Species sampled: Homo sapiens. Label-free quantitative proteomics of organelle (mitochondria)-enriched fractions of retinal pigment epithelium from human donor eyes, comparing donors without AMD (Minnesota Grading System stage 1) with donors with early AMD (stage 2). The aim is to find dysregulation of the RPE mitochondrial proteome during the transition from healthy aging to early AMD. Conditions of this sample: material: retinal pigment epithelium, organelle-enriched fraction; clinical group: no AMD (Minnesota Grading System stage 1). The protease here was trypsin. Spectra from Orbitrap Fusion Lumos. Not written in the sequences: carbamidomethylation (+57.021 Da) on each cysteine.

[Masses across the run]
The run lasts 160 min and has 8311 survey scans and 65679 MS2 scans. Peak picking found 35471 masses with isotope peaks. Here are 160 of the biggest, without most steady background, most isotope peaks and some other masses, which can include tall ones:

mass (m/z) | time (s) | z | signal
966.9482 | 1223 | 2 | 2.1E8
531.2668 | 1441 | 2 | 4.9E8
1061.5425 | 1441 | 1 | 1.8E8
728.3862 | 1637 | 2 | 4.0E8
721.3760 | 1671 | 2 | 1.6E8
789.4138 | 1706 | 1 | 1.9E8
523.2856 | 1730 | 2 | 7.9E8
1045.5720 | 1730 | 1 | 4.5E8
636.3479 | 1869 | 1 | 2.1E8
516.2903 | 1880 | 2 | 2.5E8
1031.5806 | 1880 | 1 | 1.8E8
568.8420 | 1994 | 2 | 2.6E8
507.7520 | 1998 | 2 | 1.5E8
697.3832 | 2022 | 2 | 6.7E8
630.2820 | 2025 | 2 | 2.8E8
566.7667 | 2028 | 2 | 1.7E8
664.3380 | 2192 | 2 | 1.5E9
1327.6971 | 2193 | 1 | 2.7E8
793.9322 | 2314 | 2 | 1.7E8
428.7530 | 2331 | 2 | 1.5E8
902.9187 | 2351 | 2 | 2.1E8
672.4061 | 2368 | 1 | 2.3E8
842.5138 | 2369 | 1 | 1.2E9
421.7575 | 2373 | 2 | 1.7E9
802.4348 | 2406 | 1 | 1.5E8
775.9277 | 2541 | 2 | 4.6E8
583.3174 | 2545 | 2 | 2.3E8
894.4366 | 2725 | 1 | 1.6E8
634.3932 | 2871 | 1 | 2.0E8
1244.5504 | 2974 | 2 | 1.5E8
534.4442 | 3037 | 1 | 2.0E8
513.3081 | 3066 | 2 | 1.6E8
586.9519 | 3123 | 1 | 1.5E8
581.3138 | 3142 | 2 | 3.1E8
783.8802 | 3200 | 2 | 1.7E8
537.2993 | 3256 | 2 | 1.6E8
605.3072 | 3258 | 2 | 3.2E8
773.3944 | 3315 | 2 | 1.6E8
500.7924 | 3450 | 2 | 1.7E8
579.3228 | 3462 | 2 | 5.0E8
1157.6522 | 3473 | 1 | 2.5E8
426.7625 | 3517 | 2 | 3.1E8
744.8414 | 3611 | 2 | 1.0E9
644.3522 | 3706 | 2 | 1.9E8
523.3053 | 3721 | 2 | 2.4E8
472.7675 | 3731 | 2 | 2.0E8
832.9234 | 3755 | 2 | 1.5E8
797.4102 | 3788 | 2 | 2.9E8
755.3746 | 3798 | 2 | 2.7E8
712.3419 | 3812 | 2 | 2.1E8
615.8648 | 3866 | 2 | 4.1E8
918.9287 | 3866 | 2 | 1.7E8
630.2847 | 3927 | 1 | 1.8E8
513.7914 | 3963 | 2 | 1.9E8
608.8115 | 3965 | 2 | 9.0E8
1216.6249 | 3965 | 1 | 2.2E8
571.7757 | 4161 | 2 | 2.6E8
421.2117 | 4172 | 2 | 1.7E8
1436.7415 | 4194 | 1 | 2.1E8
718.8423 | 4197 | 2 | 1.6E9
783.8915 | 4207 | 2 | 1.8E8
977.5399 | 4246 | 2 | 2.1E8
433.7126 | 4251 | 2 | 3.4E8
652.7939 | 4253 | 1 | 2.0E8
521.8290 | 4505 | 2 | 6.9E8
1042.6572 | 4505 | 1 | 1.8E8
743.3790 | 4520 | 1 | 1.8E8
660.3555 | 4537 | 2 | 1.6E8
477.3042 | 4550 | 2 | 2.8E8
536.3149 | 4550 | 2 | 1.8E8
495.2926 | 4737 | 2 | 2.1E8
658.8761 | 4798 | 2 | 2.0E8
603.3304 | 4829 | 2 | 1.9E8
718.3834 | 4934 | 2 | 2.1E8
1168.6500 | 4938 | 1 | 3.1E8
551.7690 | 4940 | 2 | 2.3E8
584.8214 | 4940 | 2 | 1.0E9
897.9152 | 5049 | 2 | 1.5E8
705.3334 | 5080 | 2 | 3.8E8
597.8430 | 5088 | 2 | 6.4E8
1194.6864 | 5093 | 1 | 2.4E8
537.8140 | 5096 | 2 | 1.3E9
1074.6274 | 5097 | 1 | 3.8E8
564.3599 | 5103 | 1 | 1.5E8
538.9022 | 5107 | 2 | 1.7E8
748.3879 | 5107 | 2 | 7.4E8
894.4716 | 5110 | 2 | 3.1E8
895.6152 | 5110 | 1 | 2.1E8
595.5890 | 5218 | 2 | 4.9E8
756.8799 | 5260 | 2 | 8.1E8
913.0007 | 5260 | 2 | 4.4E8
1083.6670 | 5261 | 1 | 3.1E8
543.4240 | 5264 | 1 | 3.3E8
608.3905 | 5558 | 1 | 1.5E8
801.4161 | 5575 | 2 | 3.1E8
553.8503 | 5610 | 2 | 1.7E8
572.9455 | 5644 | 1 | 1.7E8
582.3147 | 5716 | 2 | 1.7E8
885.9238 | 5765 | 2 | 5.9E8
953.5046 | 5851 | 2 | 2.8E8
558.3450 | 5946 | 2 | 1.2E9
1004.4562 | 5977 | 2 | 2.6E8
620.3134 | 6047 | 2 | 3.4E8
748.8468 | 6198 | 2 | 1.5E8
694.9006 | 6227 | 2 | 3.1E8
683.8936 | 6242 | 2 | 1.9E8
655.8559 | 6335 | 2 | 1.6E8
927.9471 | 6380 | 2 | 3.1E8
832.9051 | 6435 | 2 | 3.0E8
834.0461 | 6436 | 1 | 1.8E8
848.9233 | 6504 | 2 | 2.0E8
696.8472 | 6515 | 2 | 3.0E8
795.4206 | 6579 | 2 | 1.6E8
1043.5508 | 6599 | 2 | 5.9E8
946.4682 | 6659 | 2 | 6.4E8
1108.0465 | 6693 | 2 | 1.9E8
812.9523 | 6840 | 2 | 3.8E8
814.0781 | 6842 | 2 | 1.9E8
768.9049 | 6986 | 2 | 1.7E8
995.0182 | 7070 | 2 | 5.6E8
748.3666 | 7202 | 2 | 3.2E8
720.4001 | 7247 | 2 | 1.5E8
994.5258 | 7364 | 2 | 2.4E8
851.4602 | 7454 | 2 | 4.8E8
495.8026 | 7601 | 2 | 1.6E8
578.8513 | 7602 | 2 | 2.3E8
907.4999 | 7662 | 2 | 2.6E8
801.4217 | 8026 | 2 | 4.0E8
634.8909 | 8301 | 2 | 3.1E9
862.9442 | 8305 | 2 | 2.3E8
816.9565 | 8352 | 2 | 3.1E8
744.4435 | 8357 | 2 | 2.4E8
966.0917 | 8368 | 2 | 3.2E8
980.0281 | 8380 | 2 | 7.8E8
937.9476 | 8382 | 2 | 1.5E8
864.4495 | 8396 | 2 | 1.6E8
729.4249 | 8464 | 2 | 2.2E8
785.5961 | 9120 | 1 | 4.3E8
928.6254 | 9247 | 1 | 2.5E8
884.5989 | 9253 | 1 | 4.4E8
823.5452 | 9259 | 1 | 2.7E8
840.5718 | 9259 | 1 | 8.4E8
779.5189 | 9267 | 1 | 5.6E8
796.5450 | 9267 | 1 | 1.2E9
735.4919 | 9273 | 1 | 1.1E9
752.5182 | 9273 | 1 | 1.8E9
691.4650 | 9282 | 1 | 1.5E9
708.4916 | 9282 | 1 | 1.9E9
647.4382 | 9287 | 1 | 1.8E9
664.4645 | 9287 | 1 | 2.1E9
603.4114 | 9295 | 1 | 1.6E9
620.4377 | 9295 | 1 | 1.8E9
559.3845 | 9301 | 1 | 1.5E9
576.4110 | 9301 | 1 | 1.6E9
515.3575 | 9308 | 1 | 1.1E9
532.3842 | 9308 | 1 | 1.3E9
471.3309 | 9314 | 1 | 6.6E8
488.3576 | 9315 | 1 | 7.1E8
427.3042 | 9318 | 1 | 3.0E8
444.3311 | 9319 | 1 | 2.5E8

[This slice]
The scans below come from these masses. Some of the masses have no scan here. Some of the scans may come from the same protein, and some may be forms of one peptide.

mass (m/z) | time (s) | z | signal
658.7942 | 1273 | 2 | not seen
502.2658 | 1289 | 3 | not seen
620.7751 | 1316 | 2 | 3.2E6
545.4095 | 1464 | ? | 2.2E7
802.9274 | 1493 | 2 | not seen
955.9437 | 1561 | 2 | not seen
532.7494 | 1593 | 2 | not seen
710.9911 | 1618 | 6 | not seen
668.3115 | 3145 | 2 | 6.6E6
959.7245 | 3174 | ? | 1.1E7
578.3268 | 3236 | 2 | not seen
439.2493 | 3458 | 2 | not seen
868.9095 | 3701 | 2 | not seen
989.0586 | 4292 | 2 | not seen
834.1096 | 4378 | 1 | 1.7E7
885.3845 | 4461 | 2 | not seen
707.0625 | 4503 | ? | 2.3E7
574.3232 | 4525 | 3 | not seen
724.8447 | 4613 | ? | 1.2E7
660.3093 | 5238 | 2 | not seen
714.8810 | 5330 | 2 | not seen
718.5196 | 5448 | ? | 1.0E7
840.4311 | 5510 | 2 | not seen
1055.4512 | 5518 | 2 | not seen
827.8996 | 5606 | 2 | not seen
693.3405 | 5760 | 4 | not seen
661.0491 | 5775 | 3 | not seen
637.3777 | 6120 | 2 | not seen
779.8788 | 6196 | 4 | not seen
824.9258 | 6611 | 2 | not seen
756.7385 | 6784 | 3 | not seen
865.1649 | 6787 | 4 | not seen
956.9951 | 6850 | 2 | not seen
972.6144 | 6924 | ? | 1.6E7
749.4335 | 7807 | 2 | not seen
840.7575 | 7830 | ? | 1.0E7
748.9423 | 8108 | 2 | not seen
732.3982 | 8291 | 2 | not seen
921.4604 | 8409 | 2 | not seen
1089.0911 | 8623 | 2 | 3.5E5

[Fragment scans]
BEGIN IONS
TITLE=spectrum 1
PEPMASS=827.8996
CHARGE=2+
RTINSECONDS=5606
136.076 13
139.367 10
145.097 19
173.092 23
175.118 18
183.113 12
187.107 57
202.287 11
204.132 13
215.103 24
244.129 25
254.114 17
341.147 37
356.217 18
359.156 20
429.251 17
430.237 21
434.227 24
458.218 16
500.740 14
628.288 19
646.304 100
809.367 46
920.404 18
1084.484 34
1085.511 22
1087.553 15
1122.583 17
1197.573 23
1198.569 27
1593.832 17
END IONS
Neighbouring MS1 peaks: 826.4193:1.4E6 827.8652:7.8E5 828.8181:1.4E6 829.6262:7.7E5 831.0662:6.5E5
Marked peaks: 646.304 [y6] | 187.107 [a2] | 809.367 [y7] | 341.147 [b4-18] | 1084.484 [y9] | 1198.569 [y10 13C] | 244.129 [int. VSG] | 215.103 [b2] | 434.227 [y4] | 1197.573 [y10] | 359.156 [b4] | 628.288 [y6-18] | 920.404 [y8-17] | 458.218 [b5] | 136.076 [immonium Y] | 204.132 [y2]
Call: DVSGVLFQYPDTEGK
Estimated confidence: near certain, 99%
Source protein: Glycine dehydrogenase (decarboxylating), mitochondrial (GLDC, P23378)

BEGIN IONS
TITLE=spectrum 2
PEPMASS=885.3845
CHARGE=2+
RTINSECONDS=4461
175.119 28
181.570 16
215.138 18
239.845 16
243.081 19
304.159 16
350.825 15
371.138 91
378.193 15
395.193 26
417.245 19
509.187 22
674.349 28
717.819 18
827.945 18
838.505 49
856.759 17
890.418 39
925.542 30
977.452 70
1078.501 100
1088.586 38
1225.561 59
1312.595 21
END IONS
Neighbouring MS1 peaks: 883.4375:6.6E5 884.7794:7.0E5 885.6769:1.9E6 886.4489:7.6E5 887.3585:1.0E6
Marked peaks: 1078.501 [y9] | 371.138 [b3] | 977.452 [y8] | 1225.561 [y10] | 890.418 [y7] | 175.119 [y1] | 674.349 [y5] | 1312.595 [y11] | 417.245 [y3] | 243.081 [b2] | 304.159 [y2]
Call: (-17.03)-QMQSSFTSSEQELER
Estimated confidence: near certain, 99%
Source protein: Kinectin (KTN1, Q86UP2)

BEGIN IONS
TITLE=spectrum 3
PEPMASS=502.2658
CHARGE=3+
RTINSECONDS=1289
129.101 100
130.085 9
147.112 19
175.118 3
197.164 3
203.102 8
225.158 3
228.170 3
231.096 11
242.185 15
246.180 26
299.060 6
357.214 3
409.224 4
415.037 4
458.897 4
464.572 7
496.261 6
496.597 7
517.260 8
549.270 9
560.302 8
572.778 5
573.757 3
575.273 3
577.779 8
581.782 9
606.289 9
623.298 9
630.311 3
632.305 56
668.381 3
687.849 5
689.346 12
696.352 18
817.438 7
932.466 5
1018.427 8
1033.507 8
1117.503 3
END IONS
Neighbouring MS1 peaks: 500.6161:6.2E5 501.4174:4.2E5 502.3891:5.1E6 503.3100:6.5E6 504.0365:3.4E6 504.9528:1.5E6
Marked peaks: 129.101 [y1-18] | 632.305 [y11^2] | 246.180 [y2] | 147.112 [y1] | 696.352 [y12^2] | 242.185 [b2] | 689.346 [y6] | 231.096 [int. TE] | 130.085 [y1-17] | 581.782 [y10^2] | 623.298 [y11-18^2] | 1033.507 [y9] | 517.260 [y9^2] | 203.102 [int. TE-28] | 560.302 [y5] | 464.572 [y12^3] | 817.438 [y7] | 496.597 [prec-18^3 13C] | 496.261 [prec-18^3] | 932.466 [y8] | 572.778 [y10-18^2] | 409.224 [y7^2] | 357.214 [y3-18] | 225.158 [b2-17] | 228.170 [y2-18] | 630.311 [b11^2]
Call: LKTETDKENAEVK
Estimated confidence: near certain, 99%
Source protein: Kinectin (KTN1, Q86UP2)

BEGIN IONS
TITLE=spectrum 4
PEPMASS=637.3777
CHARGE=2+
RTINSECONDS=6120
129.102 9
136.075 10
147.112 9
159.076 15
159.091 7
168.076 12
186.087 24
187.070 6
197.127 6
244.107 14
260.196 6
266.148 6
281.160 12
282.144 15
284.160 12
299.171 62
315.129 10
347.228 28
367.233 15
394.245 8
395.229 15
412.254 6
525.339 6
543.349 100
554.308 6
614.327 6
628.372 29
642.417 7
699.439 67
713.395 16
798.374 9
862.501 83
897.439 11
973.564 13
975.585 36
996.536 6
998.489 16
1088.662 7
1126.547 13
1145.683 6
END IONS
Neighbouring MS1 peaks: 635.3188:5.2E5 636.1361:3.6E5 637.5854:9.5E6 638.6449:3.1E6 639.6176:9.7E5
Marked peaks: 543.349 [y5] | 862.501 [y8] | 699.439 [y7] | 299.171 [b3] | 975.585 [y9] | 628.372 [prec-18^2] | 347.228 [y3] | 186.087 [b2] | 713.395 [b7-18] | 282.144 [b3-17] | 395.229 [b4-17] | 168.076 [b2-18] | 281.160 [b3-18] | 284.160 [int. PVS] | 136.075 [immonium Y] | 147.112 [y1] | 129.102 [y1-18] | 394.245 [b4-18] | 1088.662 [y10] | 642.417 [y6] | 260.196 [y2] | 1145.683 [y11] | 614.327 [b6-18] | 197.127 [int. VP] | 266.148 [int. PVS-18] | 412.254 [b4] | 525.339 [y5-18]
Call: QGLLYGVPVSLK
Estimated confidence: near certain, 99%
Source protein: Fatty-acid amide hydrolase 1 (FAAH, O00519)
Likely also present: DAQIGWIQTVEDLHER/3 at m/z 637.32, with 187.070 [b2] | 315.129 [b3] | 798.374 [y6] | 897.439 [y7] | 998.489 [y8] | 1126.547 [y9]

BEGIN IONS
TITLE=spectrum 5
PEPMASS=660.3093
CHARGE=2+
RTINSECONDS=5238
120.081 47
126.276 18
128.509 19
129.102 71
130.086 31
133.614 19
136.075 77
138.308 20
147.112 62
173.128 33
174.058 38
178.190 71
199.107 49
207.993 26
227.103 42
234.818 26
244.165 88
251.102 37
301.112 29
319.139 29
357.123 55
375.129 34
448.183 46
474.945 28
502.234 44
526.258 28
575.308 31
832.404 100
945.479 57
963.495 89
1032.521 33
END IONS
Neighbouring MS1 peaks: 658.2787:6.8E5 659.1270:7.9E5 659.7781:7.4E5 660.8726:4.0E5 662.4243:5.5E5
Marked peaks: 832.404 [y7] | 129.102 [y1-18] | 147.112 [y1] | 945.479 [y8] | 357.123 [b3-18] | 174.058 [b1] | 375.129 [b3] | 1032.521 [y9] | 130.086 [y1-17] | 575.308 [y5]
Call: (+42.01)-MNSLEQAEDLK
Estimated confidence: near certain, 99%
Source protein: Nuclear envelope phosphatase-regulatory subunit 1 (CNEP1R1, Q8N9A8)

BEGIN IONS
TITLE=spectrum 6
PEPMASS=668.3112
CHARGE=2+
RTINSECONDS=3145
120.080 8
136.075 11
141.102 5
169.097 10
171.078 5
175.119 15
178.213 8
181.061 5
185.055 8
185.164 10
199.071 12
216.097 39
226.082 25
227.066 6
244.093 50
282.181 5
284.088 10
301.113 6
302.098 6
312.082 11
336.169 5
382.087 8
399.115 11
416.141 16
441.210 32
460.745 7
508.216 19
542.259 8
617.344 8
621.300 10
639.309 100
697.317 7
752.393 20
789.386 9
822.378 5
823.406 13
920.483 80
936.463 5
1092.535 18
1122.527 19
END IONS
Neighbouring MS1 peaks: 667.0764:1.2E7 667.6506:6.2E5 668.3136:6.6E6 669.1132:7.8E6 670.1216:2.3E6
Marked peaks: 639.309 [y6] | 920.483 [y9] | 244.093 [b2] | 216.097 [a2] | 441.210 [y4] | 226.082 [b2-18] | 752.393 [y7] | 508.216 [int. PTHGD] | 1092.535 [y11] | 416.141 [b4] | 399.115 [b4-17] | 284.088 [b3-17] | 169.097 [int. PA] | 621.300 [y6-18] | 542.259 [y5] | 617.344 [int. PALPTH] | 460.745 [y9^2] | 697.317 [b7] | 302.098 [int. EGD] | 301.113 [b3] | 227.066 [b2-17] | 282.181 [int. PAL] | 336.169 [int. PTH] | 141.102 [int. PA-28]
Call: NEGDPALPTHGDL
Estimated confidence: near certain, 99%
Source protein: G-protein coupled receptor 143 (GPR143, P51810)

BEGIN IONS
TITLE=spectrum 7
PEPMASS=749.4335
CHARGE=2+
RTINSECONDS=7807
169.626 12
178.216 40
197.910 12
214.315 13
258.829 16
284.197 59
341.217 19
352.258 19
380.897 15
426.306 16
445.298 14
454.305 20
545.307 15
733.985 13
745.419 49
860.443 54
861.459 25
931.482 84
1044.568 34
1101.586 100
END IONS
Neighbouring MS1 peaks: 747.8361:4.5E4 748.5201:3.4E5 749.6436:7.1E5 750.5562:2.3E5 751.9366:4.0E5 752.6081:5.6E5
Marked peaks: 1101.586 [y11] | 931.482 [y9] | 284.197 [b3] | 860.443 [y8] | 745.419 [y7] | 1044.568 [y10] | 454.305 [b5] | 341.217 [int. GLLG] | 426.306 [a5] | 545.307 [y5]
Call: LGLLGLAN(+0.98)SLAIEGR
Estimated confidence: near certain, 99%
Source protein: Peroxisomal multifunctional enzyme type 2 (HSD17B4, P51659)

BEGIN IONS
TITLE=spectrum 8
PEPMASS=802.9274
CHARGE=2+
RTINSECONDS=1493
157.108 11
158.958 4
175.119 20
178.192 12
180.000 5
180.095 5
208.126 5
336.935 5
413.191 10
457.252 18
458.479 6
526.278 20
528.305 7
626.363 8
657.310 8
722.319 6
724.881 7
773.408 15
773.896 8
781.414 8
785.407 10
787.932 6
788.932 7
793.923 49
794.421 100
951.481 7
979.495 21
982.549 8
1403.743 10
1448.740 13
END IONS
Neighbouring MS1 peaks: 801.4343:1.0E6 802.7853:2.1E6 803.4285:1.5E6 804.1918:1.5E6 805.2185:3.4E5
Marked peaks: 794.421 [prec-17^2] | 793.923 [prec-18^2] | 979.495 [b11] | 526.278 [y11-18^2] | 175.119 [y1] | 773.408 [b9-18] | 1448.740 [y16] | 157.108 [y1-18] | 626.363 [y6] | 982.549 [y10] | 724.881 [y16^2]
Call: RPAGPGSPATSPPASVR
Estimated confidence: very likely, 90%
Source protein: G-protein coupled receptor 143 (GPR143, P51810)

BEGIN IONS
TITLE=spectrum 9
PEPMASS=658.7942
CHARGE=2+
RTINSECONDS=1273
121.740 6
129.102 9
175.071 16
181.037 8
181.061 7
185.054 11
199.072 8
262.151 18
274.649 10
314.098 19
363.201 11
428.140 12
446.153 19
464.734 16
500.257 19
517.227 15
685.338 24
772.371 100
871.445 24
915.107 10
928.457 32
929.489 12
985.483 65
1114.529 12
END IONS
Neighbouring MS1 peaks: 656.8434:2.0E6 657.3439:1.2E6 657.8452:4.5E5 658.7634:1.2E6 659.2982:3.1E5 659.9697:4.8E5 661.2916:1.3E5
Marked peaks: 772.371 [y7] | 985.483 [y10] | 928.457 [y9] | 685.338 [y6] | 871.445 [y8] | 500.257 [y4] | 446.153 [b5] | 314.098 [b3-18] | 262.151 [y2] | 464.734 [y9^2] | 175.071 [a2] | 1114.529 [y11] | 428.140 [b5-18] | 363.201 [y3] | 185.054 [b2-18]
Call: DSEGGVSANHTSR
Estimated confidence: near certain, 99%
Source protein: Peroxisomal multifunctional enzyme type 2 (HSD17B4, P51659)

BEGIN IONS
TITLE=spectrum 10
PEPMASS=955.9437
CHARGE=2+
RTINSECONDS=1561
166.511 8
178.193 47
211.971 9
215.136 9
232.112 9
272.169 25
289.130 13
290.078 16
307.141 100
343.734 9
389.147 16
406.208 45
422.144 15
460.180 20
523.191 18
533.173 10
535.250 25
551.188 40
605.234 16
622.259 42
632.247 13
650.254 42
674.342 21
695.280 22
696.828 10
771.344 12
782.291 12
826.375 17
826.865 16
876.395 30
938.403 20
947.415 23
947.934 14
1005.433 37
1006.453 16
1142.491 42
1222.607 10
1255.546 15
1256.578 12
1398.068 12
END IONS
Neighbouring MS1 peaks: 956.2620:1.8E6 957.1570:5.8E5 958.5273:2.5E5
Marked peaks: 1142.491 [y10] | 1005.433 [y9] | 876.395 [y8] | 272.169 [y2] | 947.415 [prec-17^2] | 674.342 [y6] | 771.344 [y7-18] | 215.136 [a2]
Call: EIQNGNLHESDSESVPR
Estimated confidence: very likely, 90%
Source protein: Kinectin (KTN1, Q86UP2)

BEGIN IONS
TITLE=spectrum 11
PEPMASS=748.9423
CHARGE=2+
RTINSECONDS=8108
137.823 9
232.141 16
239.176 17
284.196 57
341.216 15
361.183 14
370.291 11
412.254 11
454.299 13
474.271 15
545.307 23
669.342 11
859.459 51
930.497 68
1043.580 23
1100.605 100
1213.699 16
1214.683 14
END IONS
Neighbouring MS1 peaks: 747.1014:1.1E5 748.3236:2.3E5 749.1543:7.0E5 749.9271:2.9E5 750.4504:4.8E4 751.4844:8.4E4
Compared with scan 7, this peptide measures about 0.98 Da lighter. Shared peaks include scan 7's b3, b5 and y5. Shifted by that mass: scan 7's y8 to 859.459, y9 to 930.497, y10 to 1043.580, y11 to 1100.605.
Marked peaks: 1100.605 [y11] | 930.497 [y9] | 284.196 [b3] | 859.459 [y8] | 1043.580 [y10] | 545.307 [y5] | 232.141 [y2] | 1213.699 [y12] | 474.271 [y4] | 341.216 [int. GLLG] | 361.183 [y3] | 454.299 [b5]
Call: LGLLGLANSLAIEGR
Estimated confidence: near certain, 99%
Source protein: Peroxisomal multifunctional enzyme type 2 (HSD17B4, P51659)

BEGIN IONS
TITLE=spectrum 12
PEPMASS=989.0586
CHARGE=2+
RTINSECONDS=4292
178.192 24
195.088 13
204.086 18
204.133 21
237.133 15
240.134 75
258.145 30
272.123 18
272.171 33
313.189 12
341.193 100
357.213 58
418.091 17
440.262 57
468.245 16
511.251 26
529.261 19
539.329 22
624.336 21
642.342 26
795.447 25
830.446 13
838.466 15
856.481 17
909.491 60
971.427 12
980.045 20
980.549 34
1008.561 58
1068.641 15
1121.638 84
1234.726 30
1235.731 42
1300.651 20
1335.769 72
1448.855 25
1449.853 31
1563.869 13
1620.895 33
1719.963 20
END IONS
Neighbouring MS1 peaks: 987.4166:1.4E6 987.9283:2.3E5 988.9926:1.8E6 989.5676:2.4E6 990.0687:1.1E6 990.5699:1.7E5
Marked peaks: 341.193 [y3] | 1121.638 [y11] | 240.134 [b2-18] | 1335.769 [y13] | 909.491 [y9] | 357.213 [b3] | 1008.561 [y10] | 440.262 [y4] | 1235.731 [y12 13C] | 980.549 [prec-17^2] | 1620.895 [y16] | 1449.853 [y14 13C] | 258.145 [b2] | 1234.726 [y12] | 642.342 [b6] | 511.251 [b5-18] | 795.447 [y8] | 1448.855 [y14] | 539.329 [y5] | 204.133 [y2] | 624.336 [b6-18] | 1719.963 [y17] | 980.045 [prec-18^2] | 529.261 [b5] | 272.123 [int. VGD] | 856.481 [b8] | 838.466 [b8-18] | 237.133 [int. VH] | 1068.641 [b10] | 195.088 [int. HG] | 1563.869 [y15]
Call: EKVGDITILVNNAAVVHGK
Estimated confidence: near certain, 99%
Source protein: Short-chain dehydrogenase/reductase 3 (DHRS3, O75911)

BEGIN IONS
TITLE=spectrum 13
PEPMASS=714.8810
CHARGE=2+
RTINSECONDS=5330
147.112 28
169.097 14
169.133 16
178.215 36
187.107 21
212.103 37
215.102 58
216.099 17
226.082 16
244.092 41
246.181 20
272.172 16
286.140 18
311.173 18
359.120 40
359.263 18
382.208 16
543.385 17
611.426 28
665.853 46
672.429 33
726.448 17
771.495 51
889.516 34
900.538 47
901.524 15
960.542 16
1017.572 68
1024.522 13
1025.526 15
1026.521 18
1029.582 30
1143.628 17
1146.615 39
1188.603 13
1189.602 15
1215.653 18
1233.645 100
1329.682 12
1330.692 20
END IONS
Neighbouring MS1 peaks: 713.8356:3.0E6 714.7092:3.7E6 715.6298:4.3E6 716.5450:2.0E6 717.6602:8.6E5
Marked peaks: 215.102 [b2] | 771.495 [y7] | 900.538 [y8] | 672.429 [y6] | 1029.582 [y9] | 147.112 [y1] | 187.107 [a2] | 246.181 [y2] | 1330.692 [y12 13C] | 359.263 [y3] | 286.140 [b3] | 1143.628 [y10] | 543.385 [y5] | 1329.682 [y12]
Call: VDANEEVEALIVK
Estimated confidence: near certain, 99%
Source protein: Multidrug resistance-associated protein 1 (ABCC1, P33527)

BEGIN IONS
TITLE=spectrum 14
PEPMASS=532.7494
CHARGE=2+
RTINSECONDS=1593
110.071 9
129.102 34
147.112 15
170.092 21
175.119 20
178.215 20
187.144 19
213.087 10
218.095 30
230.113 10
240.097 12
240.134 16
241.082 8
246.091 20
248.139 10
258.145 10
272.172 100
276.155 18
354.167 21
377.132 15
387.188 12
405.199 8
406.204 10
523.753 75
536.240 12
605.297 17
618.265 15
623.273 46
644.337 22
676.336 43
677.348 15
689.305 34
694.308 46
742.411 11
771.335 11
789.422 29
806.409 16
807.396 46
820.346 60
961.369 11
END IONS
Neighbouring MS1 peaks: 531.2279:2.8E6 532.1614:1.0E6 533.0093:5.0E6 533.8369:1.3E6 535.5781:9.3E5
Marked peaks: 523.753 [prec-18^2] | 623.273 [y5] | 807.396 [y7] | 694.308 [y6] | 129.102 [y1-18] | 354.167 [b3-17] | 276.155 [y2] | 147.112 [y1] | 240.097 [b2-18] | 536.240 [y4] | 387.188 [y3-18] | 771.335 [b7-18] | 230.113 [a2] | 258.145 [y2-18] | 241.082 [b2-17] | 405.199 [y3]
Call: QELASMEEK
Estimated confidence: near certain, 99%
Source protein: Transmembrane and coiled-coil domains protein 2 (TMCC2, O75069) (or a close relative)
Likely also present: NMMAACDPR/2 at m/z 533.22, with 175.119 [y1] | 246.091 [b2] | 272.172 [y2] | 377.132 [b3] | 618.265 [y5] | 689.305 [y6] | 820.346 [y7]

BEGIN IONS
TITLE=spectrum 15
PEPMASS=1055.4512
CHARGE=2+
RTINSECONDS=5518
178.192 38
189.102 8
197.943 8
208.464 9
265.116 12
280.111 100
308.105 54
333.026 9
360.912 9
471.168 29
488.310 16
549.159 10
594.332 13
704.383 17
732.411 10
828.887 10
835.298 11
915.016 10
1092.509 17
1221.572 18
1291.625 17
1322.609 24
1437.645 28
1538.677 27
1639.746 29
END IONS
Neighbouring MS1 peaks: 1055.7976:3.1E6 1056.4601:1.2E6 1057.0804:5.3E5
Marked peaks: 280.111 [a2] | 308.105 [b2] | 471.168 [b3] | 1639.746 [y14] | 1437.645 [y12] | 1538.677 [y13] | 1322.609 [y11] | 1221.572 [y10] | 704.383 [y6] | 1092.509 [y9] | 488.310 [y4] | 265.116 [int. YT]
Call: CFYTTDTECDLTDEIVK
Estimated confidence: near certain, 99%
Source protein: Tissue factor (F3, P13726)

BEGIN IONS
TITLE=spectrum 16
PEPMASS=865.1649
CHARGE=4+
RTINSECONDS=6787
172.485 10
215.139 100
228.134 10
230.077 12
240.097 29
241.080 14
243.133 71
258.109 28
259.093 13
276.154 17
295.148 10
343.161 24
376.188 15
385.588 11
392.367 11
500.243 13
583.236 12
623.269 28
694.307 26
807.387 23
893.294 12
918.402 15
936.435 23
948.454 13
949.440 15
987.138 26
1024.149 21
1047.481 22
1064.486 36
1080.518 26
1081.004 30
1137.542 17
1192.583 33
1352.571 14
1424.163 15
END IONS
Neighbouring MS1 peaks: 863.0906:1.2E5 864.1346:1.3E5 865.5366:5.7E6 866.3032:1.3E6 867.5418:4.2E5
Compared with scan 14, the neutral mass is about 2393.15 Da heavier. The peaks in common include that scan's y2, y5, y6 and y7.
Marked peaks: 215.139 [a2] | 243.133 [b2] | 1064.486 [y9] | 1192.583 [y10] | 240.097 [int. EQ-18] | 623.269 [y5] | 258.109 [int. EQ] | 1080.518 [y18^2] | 694.307 [y6] | 343.161 [int. LND] | 936.435 [y8] | 807.387 [y7] | 276.154 [y2] | 241.080 [int. EE-18] | 259.093 [int. EE] | 230.077 [int. ND] | 228.134 [int. LN]
Call: LEEQLNDLTELHQNEMTNLKQELASMEEK
Estimated confidence: very likely, 90%
Source protein: Transmembrane and coiled-coil domains protein 2 (TMCC2, O75069)

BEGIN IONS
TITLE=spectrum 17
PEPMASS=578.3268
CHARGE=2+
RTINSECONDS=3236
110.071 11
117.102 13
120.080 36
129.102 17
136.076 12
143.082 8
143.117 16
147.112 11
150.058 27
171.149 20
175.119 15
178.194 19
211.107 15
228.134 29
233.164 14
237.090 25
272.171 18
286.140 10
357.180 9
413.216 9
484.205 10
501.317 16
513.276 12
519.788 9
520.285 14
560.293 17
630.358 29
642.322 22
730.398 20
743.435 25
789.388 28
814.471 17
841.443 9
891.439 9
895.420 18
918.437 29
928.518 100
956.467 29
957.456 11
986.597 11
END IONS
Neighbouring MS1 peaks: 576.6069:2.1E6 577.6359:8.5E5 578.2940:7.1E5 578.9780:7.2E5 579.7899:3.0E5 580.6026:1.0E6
Marked peaks: 928.518 [y8] | 228.134 [b2] | 630.358 [y5] | 743.435 [y6] | 814.471 [y7] | 501.317 [y4] | 175.119 [y1] | 211.107 [b2-17] | 520.285 [y9-17^2] | 519.788 [y9-18^2] | 413.216 [b4]
Call: VQNALEVNLR
Estimated confidence: near certain, 99%
Source protein: DmX-like protein 1 (DMXL1, Q9Y485)
Likely also present: QRIDEFESM/2 at m/z 577.76, with 150.058 [y1] | 237.090 [y2] | 513.276 [b4] | 642.322 [b5] | 789.388 [b6] | 918.437 [b7]

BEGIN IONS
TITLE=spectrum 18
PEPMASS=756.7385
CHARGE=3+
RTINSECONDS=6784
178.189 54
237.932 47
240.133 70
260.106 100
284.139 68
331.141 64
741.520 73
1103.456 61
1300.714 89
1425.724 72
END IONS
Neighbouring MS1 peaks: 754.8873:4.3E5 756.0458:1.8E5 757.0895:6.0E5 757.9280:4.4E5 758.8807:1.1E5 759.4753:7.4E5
Marked peaks: 260.106 [b2] | 1300.714 [y12] | 331.141 [b3]
Call: VCAIGIAPWGIVENKEDLVGK
Estimated confidence: toss-up, 60%
Source protein: Transient receptor potential cation channel subfamily M member 1 (TRPM1, Q7Z4N2), if the peptide is right

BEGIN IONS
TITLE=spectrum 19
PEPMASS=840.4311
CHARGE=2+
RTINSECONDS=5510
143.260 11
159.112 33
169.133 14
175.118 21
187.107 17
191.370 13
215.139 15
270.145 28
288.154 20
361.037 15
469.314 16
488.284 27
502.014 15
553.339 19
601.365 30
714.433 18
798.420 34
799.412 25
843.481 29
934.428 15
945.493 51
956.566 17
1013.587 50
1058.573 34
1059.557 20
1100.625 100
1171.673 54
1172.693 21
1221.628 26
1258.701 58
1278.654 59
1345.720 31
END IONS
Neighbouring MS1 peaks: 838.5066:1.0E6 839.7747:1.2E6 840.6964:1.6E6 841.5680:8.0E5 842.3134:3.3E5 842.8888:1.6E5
Marked peaks: 1100.625 [y10] | 1258.701 [y12] | 1171.673 [y11] | 1013.587 [y9] | 1345.720 [y13] | 601.365 [y5] | 843.481 [y7] | 488.284 [y4] | 175.118 [y1] | 956.566 [y8]
Call: YGNSSASGIEILAIER
Estimated confidence: near certain, 99%
Source protein: TBC1 domain family member 23 (TBC1D23, Q9NUY8)

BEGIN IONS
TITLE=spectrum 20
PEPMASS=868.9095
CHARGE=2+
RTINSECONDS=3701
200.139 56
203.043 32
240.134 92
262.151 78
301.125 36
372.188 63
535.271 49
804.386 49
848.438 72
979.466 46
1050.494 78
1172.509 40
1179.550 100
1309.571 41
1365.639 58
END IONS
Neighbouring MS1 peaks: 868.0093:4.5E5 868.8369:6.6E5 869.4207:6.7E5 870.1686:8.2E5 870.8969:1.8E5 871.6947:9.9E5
Marked peaks: 1179.550 [y11] | 240.134 [b2-18] | 1050.494 [y10] | 848.438 [y8] | 372.188 [b3] | 1365.639 [y12] | 804.386 [y14^2] | 535.271 [y5] | 979.466 [y9]
Call: EKNWEAMEALASTEK
Estimated confidence: near certain, 99%
Source protein: Kinectin (KTN1, Q86UP2)

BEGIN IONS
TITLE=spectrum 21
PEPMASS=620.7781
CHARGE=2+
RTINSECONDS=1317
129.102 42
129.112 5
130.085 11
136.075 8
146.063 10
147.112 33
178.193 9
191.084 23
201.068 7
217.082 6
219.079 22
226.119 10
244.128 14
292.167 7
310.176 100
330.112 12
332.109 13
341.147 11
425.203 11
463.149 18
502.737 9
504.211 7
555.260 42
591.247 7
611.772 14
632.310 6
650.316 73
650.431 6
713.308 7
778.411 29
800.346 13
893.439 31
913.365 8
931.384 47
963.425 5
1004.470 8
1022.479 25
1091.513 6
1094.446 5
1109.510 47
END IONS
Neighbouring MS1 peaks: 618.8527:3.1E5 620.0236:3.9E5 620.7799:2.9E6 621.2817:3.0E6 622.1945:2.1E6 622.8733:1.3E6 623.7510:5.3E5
Marked peaks: 310.176 [y2] | 650.316 [y5] | 931.384 [b8] | 1109.510 [y9] | 555.260 [y9^2] | 129.102 [y1-18] | 147.112 [y1] | 893.439 [y7] | 778.411 [y6] | 1022.479 [y8] | 191.084 [a2] | 219.079 [b2] | 463.149 [b4] | 244.128 [int. DK] | 611.772 [prec-18^2] | 332.109 [int. SED] | 330.112 [b3-18] | 130.085 [y1-17] | 341.147 [int. PQD] | 425.203 [y3] | 226.119 [int. PQ] | 502.737 [y8-18^2] | 1004.470 [y8-18] | 136.075 [immonium Y] | 913.365 [b8-18] | 591.247 [b5] | 504.211 [int. PQDY] | 201.068 [b2-18] | 292.167 [y2-18] | 217.082 [int. SE] | 632.310 [y5-18] | 1094.446 [b9]
Call: MSEDKPQDYK
Estimated confidence: near certain, 99%
Source protein: Catenin beta-1 (CTNNB1, P35222)

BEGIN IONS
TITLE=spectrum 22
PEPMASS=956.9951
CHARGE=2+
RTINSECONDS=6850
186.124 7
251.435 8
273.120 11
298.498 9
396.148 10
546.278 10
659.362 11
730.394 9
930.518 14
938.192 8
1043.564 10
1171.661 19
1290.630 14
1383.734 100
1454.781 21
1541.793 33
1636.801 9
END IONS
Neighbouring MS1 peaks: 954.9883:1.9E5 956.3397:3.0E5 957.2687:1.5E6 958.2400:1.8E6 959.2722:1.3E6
Marked peaks: 1383.734 [y12] | 1541.793 [y14] | 1454.781 [y13] | 1171.661 [y10] | 930.518 [y8] | 659.362 [y5] | 273.120 [b3] | 546.278 [y4] | 730.394 [y6]
Call: GTNVSAPDQLSLALAWNR
Estimated confidence: near certain, 99%
Source protein: Transient receptor potential cation channel subfamily M member 1 (TRPM1, Q7Z4N2)

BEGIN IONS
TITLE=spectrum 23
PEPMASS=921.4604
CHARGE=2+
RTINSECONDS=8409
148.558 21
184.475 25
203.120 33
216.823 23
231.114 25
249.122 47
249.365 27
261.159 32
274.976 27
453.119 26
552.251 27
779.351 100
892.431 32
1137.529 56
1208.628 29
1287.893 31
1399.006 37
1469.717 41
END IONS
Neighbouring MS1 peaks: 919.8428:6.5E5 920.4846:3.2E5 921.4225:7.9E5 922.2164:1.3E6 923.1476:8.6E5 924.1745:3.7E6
Marked peaks: 779.351 [y6] | 1137.529 [y9] | 203.120 [a2] | 892.431 [y7] | 231.114 [b2]
Call: MVTFLLNMLPDQEYK
Estimated confidence: very likely, 90%
Source protein: E3 ubiquitin-protein ligase UBR3 (UBR3, Q6ZT12)

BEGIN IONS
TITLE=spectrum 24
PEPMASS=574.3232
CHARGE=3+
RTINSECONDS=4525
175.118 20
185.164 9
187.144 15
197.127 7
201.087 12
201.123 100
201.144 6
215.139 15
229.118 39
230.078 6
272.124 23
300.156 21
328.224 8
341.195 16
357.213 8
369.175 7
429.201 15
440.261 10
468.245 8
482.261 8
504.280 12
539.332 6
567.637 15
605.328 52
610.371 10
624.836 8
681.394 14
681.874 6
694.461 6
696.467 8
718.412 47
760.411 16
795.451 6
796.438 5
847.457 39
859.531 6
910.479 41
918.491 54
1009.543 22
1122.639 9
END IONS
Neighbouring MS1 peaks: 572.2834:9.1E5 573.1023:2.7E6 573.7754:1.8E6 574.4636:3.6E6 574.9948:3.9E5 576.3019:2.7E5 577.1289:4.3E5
Against scan 12, this peptide measures about 256.15 Da lighter. The peaks in common include that scan's y3, y4, y5 and y8.
Marked peaks: 910.479 [y9] | 272.124 [b3] | 1009.543 [y10] | 341.195 [y3] | 610.371 [y6] | 440.261 [y4] | 1122.639 [y11] | 328.224 [int. ITI] | 468.245 [b5-18] | 795.451 [y8] | 539.332 [y5]
Call: VGDITILVN(+0.98)NAAVVHGK
Estimated confidence: likely, 65%
Alternatives: VGDITILVNN(+0.98)AAVVHGK, long shot, 30%
Source protein: Short-chain dehydrogenase/reductase 3 (DHRS3, O75911)

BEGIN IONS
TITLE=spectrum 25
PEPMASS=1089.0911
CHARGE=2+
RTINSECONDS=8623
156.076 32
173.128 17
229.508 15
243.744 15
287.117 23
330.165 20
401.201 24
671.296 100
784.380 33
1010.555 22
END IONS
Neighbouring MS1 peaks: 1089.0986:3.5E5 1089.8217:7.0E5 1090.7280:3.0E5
Marked peaks: 671.296 [y5] | 784.380 [y6] | 156.076 [y1] | 401.201 [b4] | 287.117 [y2] | 1010.555 [y8] | 330.165 [b3] | 173.128 [a2]
Call: TVEAVQLNQALLLLPWTMH
Estimated confidence: very likely, 90%
Source protein: Short-chain dehydrogenase/reductase 3 (DHRS3, O75911)

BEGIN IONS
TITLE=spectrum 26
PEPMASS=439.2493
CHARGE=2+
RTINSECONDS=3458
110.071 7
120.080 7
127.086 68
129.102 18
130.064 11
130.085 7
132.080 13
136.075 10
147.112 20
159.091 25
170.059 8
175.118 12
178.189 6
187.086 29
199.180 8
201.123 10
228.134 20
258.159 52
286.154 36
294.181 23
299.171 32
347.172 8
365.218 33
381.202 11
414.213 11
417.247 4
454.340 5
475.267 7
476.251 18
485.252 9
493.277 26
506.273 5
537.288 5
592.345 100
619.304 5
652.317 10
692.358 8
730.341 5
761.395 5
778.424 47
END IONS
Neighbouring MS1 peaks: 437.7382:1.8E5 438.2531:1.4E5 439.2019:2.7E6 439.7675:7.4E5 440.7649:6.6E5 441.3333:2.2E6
Marked peaks: 592.345 [y5] | 258.159 [a2] | 778.424 [y6] | 286.154 [b2] | 365.218 [y3] | 299.171 [int. VQA] | 493.277 [y4] | 159.091 [immonium W] | 294.181 [y2] | 228.134 [int. VQ] | 147.112 [y1] | 129.102 [y1-18] | 476.251 [y4-17] | 414.213 [int. WVQ] | 381.202 [y6-17^2] | 485.252 [int. WVQA] | 347.172 [int. QAF] | 120.080 [immonium F] | 475.267 [y4-18] | 130.085 [y1-17] | 761.395 [y6-17]
Call: VWVQAFK
Estimated confidence: near certain, 99%
Source protein: Lysosome-associated membrane glycoprotein 1 (LAMP1, P11279)

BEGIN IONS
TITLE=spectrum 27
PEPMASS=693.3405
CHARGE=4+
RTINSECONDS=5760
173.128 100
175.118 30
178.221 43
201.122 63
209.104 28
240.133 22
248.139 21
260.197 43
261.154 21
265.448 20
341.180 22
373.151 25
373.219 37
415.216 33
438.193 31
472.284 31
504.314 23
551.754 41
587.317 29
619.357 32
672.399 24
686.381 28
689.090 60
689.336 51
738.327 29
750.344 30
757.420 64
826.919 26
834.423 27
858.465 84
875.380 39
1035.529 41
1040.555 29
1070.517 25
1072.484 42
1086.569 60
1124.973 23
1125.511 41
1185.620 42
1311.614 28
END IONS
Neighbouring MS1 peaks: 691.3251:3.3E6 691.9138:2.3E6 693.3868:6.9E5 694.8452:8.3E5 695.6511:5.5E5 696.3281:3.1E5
Marked peaks: no assignments
Call: none found

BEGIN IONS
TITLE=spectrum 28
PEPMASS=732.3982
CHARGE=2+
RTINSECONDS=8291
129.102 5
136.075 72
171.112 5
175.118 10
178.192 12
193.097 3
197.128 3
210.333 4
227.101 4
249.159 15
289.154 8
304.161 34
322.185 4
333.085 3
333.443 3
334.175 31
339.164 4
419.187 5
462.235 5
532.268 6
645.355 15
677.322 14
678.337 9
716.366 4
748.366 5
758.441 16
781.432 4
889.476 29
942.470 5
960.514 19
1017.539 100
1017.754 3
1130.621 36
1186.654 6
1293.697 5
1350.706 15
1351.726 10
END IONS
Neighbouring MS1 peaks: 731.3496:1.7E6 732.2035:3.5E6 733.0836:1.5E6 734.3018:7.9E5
Marked peaks: 1017.539 [y9] | 136.075 [immonium Y] | 1130.621 [y10] | 304.161 [y2] | 334.175 [b3] | 889.476 [y7] | 960.514 [y8] | 758.441 [y6] | 1350.706 [y12] | 645.355 [y5] | 175.118 [y1] | 532.268 [y4] | 419.187 [y3] | 171.112 [b2]
Call: IGYLGAMLLLDER
Estimated confidence: near certain, 99%
Source protein: AP-1 complex subunit gamma-1 (AP1G1, O43747)

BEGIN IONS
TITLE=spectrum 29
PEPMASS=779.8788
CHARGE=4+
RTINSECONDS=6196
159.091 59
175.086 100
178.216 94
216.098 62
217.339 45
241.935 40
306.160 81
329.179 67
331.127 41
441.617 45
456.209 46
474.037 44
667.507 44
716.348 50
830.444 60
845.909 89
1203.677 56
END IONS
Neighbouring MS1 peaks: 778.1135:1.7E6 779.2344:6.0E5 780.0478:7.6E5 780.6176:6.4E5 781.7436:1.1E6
Marked peaks: 845.909 [b15^2] | 216.098 [b2]
Call: TNTNEFLIDVDKGENYCFSVQAVIPSR
Estimated confidence: toss-up, 60%
Source protein: Tissue factor (F3, P13726), if the peptide is right

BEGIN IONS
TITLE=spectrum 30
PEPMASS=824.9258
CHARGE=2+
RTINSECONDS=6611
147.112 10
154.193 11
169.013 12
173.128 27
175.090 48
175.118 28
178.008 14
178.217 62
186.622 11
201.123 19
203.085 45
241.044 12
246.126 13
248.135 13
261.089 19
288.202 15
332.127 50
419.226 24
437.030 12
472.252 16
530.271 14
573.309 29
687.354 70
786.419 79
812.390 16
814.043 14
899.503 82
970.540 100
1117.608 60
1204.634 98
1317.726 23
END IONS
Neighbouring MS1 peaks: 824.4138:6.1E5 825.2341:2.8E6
Marked peaks: 970.540 [y9] | 1204.634 [y11] | 899.503 [y8] | 786.419 [y7] | 687.354 [y6] | 1117.608 [y10] | 332.127 [b3] | 175.090 [a2] | 203.085 [b2] | 573.309 [y5] | 175.118 [y1] | 173.128 [int. LS-28] | 419.226 [int. LSFA] | 1317.726 [y12] | 261.089 [int. ME] | 201.123 [int. LS] | 288.202 [y2]
Call: AMELSFALVNGNNIR
Estimated confidence: near certain, 99%
Source protein: AP-1 complex subunit gamma-1 (AP1G1, O43747)

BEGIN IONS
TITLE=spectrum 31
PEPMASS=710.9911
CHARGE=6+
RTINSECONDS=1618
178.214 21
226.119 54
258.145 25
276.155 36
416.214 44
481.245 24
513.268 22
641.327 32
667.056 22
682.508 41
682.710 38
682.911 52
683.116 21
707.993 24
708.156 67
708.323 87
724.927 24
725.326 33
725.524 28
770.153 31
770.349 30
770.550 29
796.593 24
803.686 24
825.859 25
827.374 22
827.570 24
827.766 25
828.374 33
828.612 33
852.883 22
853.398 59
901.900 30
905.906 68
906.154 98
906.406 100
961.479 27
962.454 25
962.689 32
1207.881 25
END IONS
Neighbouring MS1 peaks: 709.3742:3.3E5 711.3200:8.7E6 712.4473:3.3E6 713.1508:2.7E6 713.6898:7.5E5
Marked peaks: no assignments
Call: unidentified

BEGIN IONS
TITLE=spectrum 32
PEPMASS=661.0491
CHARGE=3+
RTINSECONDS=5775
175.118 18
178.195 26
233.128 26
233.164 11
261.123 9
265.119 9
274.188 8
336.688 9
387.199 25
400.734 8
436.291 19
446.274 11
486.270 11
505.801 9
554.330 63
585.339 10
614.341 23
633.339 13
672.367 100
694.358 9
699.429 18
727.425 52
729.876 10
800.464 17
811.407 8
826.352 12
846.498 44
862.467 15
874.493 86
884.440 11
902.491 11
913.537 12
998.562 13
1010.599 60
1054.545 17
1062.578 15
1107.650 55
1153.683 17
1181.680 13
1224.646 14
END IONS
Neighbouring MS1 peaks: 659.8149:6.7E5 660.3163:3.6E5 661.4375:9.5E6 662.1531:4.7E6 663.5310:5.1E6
Marked peaks: 672.367 [y6] | 874.493 [b7] | 554.330 [y10^2] | 1010.599 [y9] | 1107.650 [y10] | 727.425 [b6] | 846.498 [a7] | 614.341 [b5] | 436.291 [int. PPLK] | 699.429 [a6] | 175.118 [y1] | 800.464 [y7] | 1153.683 [a10] | 1181.680 [b10] | 913.537 [y8] | 446.274 [y4] | 486.270 [b8^2] | 505.801 [y9^2] | 336.688 [y6^2] | 400.734 [y7^2]
Call: VRFPNLFPPLKPETVAR
Estimated confidence: near certain, 99%
Source protein: Short-chain dehydrogenase/reductase 3 (DHRS3, O75911)

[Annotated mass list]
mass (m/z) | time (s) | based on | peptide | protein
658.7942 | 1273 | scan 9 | DSEGGVSANHTSR | HSD17B4
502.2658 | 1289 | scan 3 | LKTETDKENAEVK | KTN1
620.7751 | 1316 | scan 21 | MSEDKPQDYK | CTNNB1
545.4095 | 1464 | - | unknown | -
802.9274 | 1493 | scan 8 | RPAGPGSPATSPPASVR | GPR143
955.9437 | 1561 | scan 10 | EIQNGNLHESDSESVPR | KTN1
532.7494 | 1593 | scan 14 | QELASMEEK | TMCC2 (or a close relative)
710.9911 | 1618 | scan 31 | unknown | -
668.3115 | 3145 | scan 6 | NEGDPALPTHGDL | GPR143
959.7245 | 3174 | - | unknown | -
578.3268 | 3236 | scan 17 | VQNALEVNLR | DMXL1
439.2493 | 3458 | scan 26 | VWVQAFK | LAMP1
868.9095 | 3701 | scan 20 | EKNWEAMEALASTEK | KTN1
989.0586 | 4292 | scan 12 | EKVGDITILVNNAAVVHGK | DHRS3
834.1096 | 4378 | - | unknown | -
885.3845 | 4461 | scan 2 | (-17.03)-QMQSSFTSSEQELER | KTN1
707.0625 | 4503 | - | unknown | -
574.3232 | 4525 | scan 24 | VGDITILVN(+0.98)NAAVVHGK (site uncertain) | DHRS3
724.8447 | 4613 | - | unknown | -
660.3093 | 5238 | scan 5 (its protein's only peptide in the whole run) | (+42.01)-MNSLEQAEDLK | CNEP1R1 (rests on one peptide)
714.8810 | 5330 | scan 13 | VDANEEVEALIVK | ABCC1
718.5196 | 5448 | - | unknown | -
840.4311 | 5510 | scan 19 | YGNSSASGIEILAIER | TBC1D23
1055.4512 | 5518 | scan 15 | CFYTTDTECDLTDEIVK | F3
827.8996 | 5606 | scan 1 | DVSGVLFQYPDTEGK | GLDC
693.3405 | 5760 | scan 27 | unknown | -
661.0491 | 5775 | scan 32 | VRFPNLFPPLKPETVAR | DHRS3
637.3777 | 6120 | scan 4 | QGLLYGVPVSLK | FAAH
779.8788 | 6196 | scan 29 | TNTNEFLIDVDKGENYCFSVQAVIPSR (uncertain) | F3, if the peptide is right
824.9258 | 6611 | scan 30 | AMELSFALVNGNNIR | AP1G1
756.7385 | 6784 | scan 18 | VCAIGIAPWGIVENKEDLVGK (uncertain) | TRPM1, if the peptide is right
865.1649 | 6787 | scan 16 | LEEQLNDLTELHQNEMTNLKQELASMEEK | TMCC2
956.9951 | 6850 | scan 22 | GTNVSAPDQLSLALAWNR | TRPM1
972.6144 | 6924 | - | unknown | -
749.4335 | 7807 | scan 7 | LGLLGLAN(+0.98)SLAIEGR | HSD17B4
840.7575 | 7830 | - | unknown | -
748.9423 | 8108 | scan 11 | LGLLGLANSLAIEGR | HSD17B4
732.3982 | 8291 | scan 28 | IGYLGAMLLLDER | AP1G1
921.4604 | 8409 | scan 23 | MVTFLLNMLPDQEYK | UBR3
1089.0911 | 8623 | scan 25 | TVEAVQLNQALLLLPWTMH | DHRS3

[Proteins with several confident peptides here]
- Scans 2, 3, 10 and 20: 4 peptides of Kinectin (KTN1, Q86UP2). These scans cover residues 66-82, 271-283, 1034-1048 and 1177-1191 of its 1357 residues.
- Scans 6 and 8: 2 peptides of G-protein coupled receptor 143 (GPR143, P51810). These scans cover residues 53-69 and 392-404 of its 404 residues.
- Scans 7, 9 and 11: 2 peptides of Peroxisomal multifunctional enzyme type 2 (HSD17B4, P51659). These scans cover residues 169-183 and 303-315 of its 736 residues.
- Scans 12, 24, 25 and 32: 4 peptides of Short-chain dehydrogenase/reductase 3 (DHRS3, O75911). These scans cover residues 112-130, 232-248 and 250-268 of its 302 residues.
- Scans 14 and 16: 2 peptides of Transmembrane and coiled-coil domains protein 2 (TMCC2, O75069). These scans cover residues 565-593 of its 709 residues. 1 of the peptides could also come from a close relative.
- Scans 28 and 30: 2 peptides of AP-1 complex subunit gamma-1 (AP1G1, O43747). These scans cover residues 84-96 and 365-379 of its 822 residues.